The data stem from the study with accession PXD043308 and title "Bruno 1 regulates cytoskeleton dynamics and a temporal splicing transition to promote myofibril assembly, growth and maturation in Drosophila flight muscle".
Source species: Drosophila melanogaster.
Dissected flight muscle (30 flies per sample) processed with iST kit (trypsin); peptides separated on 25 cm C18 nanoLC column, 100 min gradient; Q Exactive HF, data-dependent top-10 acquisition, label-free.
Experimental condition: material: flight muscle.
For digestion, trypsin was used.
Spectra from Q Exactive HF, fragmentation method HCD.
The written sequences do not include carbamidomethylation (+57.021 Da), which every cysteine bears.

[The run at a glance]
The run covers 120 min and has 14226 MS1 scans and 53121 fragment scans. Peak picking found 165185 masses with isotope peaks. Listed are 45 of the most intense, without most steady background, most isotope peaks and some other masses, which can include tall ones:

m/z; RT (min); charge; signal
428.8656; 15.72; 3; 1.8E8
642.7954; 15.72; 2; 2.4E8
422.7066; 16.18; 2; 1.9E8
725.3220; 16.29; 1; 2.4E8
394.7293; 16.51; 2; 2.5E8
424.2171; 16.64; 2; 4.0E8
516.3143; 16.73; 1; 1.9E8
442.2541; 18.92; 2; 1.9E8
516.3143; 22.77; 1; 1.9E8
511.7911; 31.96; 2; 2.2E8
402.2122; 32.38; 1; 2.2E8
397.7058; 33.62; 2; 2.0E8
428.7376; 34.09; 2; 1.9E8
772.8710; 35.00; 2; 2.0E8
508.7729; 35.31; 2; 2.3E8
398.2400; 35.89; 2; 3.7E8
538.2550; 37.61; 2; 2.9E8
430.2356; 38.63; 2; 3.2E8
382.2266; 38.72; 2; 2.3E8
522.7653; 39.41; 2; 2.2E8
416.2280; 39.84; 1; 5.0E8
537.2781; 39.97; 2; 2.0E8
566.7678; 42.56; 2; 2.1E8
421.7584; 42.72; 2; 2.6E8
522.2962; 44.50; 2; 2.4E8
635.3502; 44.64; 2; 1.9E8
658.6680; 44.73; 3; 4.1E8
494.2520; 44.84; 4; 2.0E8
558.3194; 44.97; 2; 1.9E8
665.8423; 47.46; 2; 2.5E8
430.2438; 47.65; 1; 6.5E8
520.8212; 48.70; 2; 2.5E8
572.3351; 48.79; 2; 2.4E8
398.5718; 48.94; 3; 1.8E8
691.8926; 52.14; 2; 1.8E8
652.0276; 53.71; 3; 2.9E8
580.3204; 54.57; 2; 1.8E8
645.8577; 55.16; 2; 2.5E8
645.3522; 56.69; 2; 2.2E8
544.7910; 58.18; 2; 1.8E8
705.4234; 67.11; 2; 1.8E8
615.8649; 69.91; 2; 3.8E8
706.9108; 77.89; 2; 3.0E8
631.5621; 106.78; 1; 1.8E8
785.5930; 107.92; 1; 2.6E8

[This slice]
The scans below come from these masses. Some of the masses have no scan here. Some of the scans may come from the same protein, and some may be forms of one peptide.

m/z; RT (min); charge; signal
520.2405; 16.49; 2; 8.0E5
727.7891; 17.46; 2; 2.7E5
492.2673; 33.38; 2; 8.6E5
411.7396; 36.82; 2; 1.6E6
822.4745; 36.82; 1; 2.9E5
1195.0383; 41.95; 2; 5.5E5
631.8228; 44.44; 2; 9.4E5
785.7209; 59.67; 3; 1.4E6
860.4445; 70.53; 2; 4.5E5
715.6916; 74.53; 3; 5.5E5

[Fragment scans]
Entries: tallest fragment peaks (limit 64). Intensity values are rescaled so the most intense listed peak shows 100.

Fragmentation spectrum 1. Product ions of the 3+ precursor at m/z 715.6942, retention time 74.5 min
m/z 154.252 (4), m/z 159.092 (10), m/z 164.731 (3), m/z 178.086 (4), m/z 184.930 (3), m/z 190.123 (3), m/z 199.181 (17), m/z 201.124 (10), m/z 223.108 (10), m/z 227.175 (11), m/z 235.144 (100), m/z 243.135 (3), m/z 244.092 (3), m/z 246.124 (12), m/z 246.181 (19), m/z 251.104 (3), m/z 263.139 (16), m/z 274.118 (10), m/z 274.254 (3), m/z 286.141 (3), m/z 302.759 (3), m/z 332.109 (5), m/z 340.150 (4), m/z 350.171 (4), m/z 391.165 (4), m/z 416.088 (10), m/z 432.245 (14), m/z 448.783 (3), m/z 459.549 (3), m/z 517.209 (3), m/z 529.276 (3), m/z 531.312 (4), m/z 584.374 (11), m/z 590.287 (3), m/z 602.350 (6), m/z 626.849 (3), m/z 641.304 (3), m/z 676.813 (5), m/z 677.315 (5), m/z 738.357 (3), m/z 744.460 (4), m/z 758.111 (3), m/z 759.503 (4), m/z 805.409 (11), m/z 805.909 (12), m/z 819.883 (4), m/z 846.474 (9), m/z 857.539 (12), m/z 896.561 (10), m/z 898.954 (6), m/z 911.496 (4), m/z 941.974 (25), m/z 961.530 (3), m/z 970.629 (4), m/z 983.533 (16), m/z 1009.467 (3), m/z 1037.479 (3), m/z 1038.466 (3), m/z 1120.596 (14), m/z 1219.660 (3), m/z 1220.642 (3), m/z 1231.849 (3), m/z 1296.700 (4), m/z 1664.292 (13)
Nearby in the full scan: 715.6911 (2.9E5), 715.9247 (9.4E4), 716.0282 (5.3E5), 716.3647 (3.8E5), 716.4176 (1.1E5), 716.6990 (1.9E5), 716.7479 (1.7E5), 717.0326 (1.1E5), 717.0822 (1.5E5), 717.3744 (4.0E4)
Shortlist: {"YVSWNEFVHHMLAVGEVK": "99%"}
Interpreted peaks: a2 = 235.144 | y16^2 = 941.974 | y2 = 246.181 | b2 = 263.139 | y9 = 983.533 | y4 = 432.245 | y10 = 1120.596 | y14^2+i = 805.909 | SW-CO internal = 246.124 | y14^2 = 805.409 | immonium W = 159.092 | SW internal = 274.118 | y8 = 846.474 | y6 = 602.350 | y5 = 531.312 | b3 = 350.171 | y11 = 1219.660 | VGE internal = 286.141 | NE internal = 244.092

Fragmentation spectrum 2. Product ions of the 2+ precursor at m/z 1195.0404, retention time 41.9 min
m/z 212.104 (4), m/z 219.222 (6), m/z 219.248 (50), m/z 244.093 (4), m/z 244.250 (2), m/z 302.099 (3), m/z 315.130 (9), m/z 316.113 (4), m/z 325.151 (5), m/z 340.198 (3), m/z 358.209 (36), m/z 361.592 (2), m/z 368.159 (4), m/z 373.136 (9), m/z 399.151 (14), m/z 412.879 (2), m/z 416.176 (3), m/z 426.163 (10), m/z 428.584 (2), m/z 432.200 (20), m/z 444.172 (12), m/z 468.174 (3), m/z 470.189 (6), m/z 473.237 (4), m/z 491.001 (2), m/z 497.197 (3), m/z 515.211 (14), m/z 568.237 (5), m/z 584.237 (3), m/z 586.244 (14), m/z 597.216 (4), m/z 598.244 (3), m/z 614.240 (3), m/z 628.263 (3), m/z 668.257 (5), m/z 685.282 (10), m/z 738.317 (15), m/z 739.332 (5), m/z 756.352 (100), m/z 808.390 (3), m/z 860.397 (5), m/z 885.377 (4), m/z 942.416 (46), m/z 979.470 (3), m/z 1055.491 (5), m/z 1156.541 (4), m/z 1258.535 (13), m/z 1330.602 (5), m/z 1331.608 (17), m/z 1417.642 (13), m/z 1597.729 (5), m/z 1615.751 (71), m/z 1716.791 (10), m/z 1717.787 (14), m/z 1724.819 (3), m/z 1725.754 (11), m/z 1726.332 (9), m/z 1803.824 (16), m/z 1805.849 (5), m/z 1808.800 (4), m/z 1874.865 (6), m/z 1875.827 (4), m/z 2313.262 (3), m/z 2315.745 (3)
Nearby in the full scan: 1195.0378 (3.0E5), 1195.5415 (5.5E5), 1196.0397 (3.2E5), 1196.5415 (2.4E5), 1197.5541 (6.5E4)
Shortlist: {"AAGDEAASTPTSSSTIGEPGEDPNK": "99%"}
Interpreted peaks: y7 = 756.352 | y16 = 1615.751 | y9 = 942.416 | y3 = 358.209 | y18 = 1803.824 | b6 = 515.211 | PGED internal = 399.151 | b7 = 586.244 | y17+i = 1717.787 | y14 = 1417.642 | b5 = 444.172 | b5-H2O = 426.163 | y17 = 1716.791 | b4 = 315.130 | AGDE internal = 373.136 | y19 = 1874.865 | y16-H2O = 1597.729 | y13 = 1330.602 | b7-H2O = 568.237 | y10 = 1055.491 | y7-NH3 = 739.332 | AGD internal = 244.093 | y4 = 473.237 | PN internal = 212.104 | y11 = 1156.541 | DEA internal = 316.113 | GDE internal = 302.099 | b6-H2O = 497.197 | y3-H2O = 340.198 | y16^2 = 808.390 | a5 = 416.176

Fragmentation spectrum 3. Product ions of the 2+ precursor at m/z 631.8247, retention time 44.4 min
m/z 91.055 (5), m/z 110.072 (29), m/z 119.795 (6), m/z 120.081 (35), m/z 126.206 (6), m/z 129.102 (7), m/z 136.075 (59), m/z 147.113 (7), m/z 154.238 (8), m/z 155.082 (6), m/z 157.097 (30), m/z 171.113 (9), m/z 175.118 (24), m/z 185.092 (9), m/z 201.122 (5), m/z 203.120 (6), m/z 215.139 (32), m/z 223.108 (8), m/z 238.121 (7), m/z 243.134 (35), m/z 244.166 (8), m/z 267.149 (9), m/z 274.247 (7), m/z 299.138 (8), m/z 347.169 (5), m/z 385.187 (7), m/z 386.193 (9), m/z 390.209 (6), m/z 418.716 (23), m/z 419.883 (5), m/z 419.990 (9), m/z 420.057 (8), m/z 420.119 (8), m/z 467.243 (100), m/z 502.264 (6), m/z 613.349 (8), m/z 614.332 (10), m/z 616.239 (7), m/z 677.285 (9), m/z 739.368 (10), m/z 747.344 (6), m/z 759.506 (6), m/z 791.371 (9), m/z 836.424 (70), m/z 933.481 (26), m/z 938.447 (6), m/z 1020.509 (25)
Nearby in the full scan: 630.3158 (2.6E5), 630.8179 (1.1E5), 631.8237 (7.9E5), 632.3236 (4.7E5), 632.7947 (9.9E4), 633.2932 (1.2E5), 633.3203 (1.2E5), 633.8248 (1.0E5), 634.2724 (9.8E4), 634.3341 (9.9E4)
Shortlist: {"LESPPTTFSQR": "99%"}
Interpreted peaks: y8^2 = 467.243 | y7 = 836.424 | immonium F = 120.081 | b2 = 243.134 | a2 = 215.139 | SP-CO internal = 157.097 | y8 = 933.481 | y9 = 1020.509 | y1 = 175.118 | y7^2 = 418.716 | y6 = 739.368 | SP internal = 185.092 | y3 = 390.209

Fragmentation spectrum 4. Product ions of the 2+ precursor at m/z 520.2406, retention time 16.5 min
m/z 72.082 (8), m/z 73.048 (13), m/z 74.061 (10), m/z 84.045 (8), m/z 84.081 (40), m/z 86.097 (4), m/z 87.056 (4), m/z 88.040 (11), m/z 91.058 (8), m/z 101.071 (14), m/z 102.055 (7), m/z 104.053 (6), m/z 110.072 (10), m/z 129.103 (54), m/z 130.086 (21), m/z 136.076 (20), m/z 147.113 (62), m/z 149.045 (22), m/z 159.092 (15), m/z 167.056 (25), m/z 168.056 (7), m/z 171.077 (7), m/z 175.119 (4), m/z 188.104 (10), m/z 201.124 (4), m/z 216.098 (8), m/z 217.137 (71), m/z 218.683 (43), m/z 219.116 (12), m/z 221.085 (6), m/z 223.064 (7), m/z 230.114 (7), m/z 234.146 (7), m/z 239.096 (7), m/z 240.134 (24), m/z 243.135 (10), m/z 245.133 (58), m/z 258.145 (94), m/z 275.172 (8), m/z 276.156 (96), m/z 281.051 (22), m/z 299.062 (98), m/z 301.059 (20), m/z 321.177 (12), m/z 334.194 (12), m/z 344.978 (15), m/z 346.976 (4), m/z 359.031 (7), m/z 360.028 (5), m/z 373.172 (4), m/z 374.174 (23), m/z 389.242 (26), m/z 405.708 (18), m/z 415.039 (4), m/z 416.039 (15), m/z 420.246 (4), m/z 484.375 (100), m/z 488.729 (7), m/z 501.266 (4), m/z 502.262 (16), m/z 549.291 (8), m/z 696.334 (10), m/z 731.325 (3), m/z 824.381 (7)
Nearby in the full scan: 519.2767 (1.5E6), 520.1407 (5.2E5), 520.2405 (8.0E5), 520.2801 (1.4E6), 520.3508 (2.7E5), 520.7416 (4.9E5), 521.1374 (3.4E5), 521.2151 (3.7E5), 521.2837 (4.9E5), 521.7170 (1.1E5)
Shortlist: {"NTQM(+15.99)EVSSK": "90%"}
Interpreted peaks: y1 = 147.113 | y1-H2O = 129.103 | immonium K-NH3 = 84.081 | y1-NH3 = 130.086 | immonium Q = 101.071 | y3 = 321.177 | immonium T = 74.061 | a2 = 188.104 | immonium E-H2O = 84.045 | immonium V = 72.082 | y5 = 549.291 | b2 = 216.098 | y2 = 234.146 | immonium E = 102.055 | y7 = 824.381 | immonium M = 104.053 | y4 = 420.246 | a1 = 87.056

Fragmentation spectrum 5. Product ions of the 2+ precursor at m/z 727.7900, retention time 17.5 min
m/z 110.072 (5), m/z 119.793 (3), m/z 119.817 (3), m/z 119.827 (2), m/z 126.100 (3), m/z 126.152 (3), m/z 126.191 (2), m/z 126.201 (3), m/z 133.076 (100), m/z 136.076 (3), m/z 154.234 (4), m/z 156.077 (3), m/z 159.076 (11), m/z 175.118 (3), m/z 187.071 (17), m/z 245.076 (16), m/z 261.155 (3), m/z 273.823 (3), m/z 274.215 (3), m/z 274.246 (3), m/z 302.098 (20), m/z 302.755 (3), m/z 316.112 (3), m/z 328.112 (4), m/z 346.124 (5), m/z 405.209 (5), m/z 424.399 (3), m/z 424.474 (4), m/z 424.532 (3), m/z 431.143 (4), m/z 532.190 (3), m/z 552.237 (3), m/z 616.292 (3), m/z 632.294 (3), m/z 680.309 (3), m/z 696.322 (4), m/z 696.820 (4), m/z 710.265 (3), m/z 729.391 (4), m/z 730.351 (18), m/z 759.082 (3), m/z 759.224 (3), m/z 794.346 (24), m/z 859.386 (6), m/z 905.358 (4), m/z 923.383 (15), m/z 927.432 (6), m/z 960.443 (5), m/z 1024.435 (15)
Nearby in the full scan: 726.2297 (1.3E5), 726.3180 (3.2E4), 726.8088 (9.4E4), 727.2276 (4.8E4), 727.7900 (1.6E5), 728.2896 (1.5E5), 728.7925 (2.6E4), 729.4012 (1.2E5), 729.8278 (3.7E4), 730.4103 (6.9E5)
Shortlist: {"DADETEGGGAM(+15.99)GSGGK": "99%"}
Interpreted peaks: y10 = 794.346 | b3 = 302.098 | y10-CH4SO = 730.351 | b2 = 187.071 | y12 = 1024.435 | y11 = 923.383 | a2 = 159.076 | y11-CH4SO = 859.386 | y5 = 405.209 | y12-CH4SO = 960.443 | DET internal = 346.124 | b4 = 431.143 | DET-H2O internal = 328.112 | y8 = 680.309 | ADE internal = 316.112 | b5 = 532.190 | y3 = 261.155

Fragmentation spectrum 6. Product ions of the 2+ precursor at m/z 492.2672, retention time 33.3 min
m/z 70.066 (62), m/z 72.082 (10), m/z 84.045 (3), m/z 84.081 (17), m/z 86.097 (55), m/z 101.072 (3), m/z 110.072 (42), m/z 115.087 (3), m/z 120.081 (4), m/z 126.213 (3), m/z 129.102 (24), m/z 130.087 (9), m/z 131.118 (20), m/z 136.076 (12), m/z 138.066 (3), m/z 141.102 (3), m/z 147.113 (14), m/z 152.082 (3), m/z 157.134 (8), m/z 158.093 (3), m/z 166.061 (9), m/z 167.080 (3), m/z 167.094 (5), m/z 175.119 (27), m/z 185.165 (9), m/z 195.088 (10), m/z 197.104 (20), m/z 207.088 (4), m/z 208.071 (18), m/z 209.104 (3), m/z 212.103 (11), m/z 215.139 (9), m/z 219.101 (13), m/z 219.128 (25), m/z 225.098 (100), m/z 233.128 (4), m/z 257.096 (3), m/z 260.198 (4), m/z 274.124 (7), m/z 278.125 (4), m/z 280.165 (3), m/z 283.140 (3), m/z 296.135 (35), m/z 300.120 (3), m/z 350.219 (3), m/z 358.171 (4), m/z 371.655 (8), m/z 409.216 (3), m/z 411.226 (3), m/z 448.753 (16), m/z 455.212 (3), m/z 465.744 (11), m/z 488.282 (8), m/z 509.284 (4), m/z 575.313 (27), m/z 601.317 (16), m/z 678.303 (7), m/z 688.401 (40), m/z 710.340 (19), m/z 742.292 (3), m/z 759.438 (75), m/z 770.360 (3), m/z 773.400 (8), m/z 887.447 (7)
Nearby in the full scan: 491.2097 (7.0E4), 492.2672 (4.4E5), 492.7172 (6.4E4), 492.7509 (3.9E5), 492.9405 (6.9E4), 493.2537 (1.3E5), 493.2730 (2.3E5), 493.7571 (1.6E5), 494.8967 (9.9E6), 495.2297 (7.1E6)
Shortlist: {"SHALSLAER": "99%"}
Interpreted peaks: b2 = 225.098 | y7 = 759.438 | immonium L/I = 86.097 | immonium H = 110.072 | y6 = 688.401 | b3 = 296.135 | y1 = 175.119 | y5 = 575.313 | a2 = 197.104 | y8^2 = 448.753 | y4 = 488.282 | b2-H2O = 207.088 | b3-H2O = 278.125 | y3-NH3 = 358.171 | immonium E-H2O = 84.045 | HA internal = 209.104 | b4 = 409.216 | y1-NH3 = 158.093

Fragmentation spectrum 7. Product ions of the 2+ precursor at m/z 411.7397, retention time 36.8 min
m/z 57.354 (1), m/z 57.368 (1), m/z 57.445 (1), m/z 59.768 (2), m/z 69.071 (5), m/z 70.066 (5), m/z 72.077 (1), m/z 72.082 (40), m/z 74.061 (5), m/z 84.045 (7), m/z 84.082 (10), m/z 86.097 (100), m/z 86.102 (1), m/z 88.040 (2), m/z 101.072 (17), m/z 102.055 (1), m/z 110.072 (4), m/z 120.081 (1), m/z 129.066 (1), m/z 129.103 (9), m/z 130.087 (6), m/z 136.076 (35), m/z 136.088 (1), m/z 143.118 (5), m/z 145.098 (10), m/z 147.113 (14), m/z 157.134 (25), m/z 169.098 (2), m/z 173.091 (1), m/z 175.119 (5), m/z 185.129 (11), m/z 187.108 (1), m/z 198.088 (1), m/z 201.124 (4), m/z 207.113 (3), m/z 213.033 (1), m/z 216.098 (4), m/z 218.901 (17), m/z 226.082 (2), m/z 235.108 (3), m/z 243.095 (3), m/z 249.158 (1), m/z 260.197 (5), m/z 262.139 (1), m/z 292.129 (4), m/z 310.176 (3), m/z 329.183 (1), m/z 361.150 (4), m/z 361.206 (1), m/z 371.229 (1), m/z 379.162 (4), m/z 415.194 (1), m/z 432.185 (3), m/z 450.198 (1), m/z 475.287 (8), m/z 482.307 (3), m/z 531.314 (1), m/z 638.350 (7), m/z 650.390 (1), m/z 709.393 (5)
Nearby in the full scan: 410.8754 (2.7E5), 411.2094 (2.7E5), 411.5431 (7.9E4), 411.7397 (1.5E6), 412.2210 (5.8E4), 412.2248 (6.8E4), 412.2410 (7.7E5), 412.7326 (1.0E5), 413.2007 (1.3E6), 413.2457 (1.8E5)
Shortlist: {"IAYSQIK": "98%"}
Interpreted peaks: immonium L/I = 86.097 | immonium Y = 136.076 | a2 = 157.134 | immonium Q = 101.072 | y1 = 147.113 | b2 = 185.129 | immonium K-NH3 = 84.082 | y1-H2O = 129.103 | y4 = 475.287 | y5 = 638.350 | immonium Q-NH3 = 84.045 | y1-NH3 = 130.087 | y2 = 260.197 | y6 = 709.393 | SQ internal = 216.098 | YSQ internal = 379.162 | YSQ-H2O internal = 361.150 | AY-CO internal = 207.113 | AY internal = 235.108 | SQI internal = 329.183 | SQ-H2O internal = 198.088 | y3-NH3 = 371.229 | AYSQ internal = 450.198

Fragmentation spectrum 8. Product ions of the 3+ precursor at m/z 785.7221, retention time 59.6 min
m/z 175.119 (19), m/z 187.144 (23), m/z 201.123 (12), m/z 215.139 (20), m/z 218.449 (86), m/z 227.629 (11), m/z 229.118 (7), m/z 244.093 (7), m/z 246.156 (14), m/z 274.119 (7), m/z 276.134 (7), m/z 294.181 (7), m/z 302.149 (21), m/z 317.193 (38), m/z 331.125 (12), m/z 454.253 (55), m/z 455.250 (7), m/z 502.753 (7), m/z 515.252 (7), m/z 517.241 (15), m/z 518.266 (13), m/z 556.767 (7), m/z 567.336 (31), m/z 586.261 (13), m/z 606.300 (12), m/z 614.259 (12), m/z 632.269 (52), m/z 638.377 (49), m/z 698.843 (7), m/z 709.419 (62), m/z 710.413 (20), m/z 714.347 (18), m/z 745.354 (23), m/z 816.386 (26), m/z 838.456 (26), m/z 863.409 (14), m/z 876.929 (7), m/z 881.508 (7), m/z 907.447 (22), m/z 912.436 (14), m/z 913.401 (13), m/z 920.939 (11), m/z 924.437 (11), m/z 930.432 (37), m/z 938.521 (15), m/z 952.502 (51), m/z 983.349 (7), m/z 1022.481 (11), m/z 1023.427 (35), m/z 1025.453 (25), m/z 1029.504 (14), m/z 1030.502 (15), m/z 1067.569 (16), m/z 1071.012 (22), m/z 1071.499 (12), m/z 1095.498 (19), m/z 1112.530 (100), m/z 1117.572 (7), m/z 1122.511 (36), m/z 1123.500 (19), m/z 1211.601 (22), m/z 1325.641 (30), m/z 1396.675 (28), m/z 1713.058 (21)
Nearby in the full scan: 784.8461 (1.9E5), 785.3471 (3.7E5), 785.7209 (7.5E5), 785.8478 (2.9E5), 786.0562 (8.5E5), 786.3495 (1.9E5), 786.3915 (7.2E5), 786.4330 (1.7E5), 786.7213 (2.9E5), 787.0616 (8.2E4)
Shortlist: {"LTPGFSGADIANVCNEAALHAAR": "99%"}
Interpreted peaks: y10 = 1112.530 | y7 = 709.419 | y4 = 454.253 | y9 = 952.502 | y6 = 638.377 | y3 = 317.193 | y5 = 567.336 | y12 = 1325.641 | y13 = 1396.675 | y8 = 838.456 | a2 = 187.144 | y11 = 1211.601 | y21^2 = 1071.012 | PGF internal = 302.149 | b2 = 215.139 | y1 = 175.119 | y10-NH3 = 1095.498 | y21^3 = 714.347 | PGFSGA internal = 517.241 | y2 = 246.156 | y11^2 = 606.300 | DI-CO internal = 201.123 | SGAD internal = 331.125 | y4^2 = 227.629 | y20^2 = 1022.481 | DI internal = 229.118 | y10^2 = 556.767 | b3-H2O = 294.181 | y17^2 = 876.929 | y13^2 = 698.843 | NE internal = 244.093

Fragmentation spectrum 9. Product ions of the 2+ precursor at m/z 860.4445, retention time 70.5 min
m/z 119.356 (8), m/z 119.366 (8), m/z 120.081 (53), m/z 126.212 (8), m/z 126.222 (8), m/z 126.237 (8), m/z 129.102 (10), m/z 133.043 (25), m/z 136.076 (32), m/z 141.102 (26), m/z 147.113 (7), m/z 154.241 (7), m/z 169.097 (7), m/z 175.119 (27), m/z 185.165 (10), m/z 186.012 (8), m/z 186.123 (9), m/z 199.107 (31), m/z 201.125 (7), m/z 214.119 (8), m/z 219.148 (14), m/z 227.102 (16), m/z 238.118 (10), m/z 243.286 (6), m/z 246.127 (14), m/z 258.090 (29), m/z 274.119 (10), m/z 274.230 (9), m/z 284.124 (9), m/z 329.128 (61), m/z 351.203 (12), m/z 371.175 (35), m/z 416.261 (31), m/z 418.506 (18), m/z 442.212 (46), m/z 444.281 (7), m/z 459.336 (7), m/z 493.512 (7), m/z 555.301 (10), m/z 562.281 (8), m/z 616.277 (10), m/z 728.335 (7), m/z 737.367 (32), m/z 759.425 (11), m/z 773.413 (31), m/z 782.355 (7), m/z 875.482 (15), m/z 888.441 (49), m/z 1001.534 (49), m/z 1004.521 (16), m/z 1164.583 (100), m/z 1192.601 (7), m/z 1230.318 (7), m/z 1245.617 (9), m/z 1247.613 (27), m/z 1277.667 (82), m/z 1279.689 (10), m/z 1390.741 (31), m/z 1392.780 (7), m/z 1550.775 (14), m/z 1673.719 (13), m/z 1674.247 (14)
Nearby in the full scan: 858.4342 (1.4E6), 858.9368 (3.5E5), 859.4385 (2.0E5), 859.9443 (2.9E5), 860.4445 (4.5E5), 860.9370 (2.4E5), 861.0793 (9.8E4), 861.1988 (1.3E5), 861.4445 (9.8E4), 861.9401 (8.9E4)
Shortlist: {"APCIIYIDEIDAIGR as its M+1 isotope": "99%"}
Interpreted peaks: y10 = 1164.583 | y11 = 1277.667 | b3 = 329.128 | y9 = 1001.534 | y8 = 888.441 | b4 = 442.212 | PCI internal = 371.175 | immonium Y = 136.076 | y12 = 1390.741 | y4 = 416.261 | y7 = 773.413 | PC internal = 258.090 | y1 = 175.119 | a2 = 141.102 | immonium C(cam) = 133.043 | CI-CO internal = 246.127 | y13 = 1550.775 | CI internal = 274.119 | b5 = 555.301 | b2 = 169.097

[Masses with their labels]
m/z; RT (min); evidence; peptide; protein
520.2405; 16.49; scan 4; NTQM(+15.99)EVSSK; Spg7
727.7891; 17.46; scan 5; DADETEGGGAM(+15.99)GSGGK; Spg7
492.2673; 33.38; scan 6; SHALSLAER; Spg7
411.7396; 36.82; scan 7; IAYSQIK; Spg7
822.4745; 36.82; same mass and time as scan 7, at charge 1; IAYSQIK; Spg7
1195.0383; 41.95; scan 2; AAGDEAASTPTSSSTIGEPGEDPNK; Spg7
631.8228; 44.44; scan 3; LESPPTTFSQR; Spg7
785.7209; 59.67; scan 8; LTPGFSGADIANVCNEAALHAAR; Spg7
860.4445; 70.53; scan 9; APCIIYIDEIDAIGR as its M+1 isotope; Spg7
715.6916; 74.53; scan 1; YVSWNEFVHHMLAVGEVK; Spg7

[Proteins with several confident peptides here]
- Scans 1, 2, 3, 4, 5, 6, 7, 8 and 9: 9 peptides of EG:100G10.7 protein (Spg7, O76867). These scans cover residues 129-153, 200-217, 433-447, 532-542, 546-577, 594-602, 691-697 and 712-727 of its 819 residues.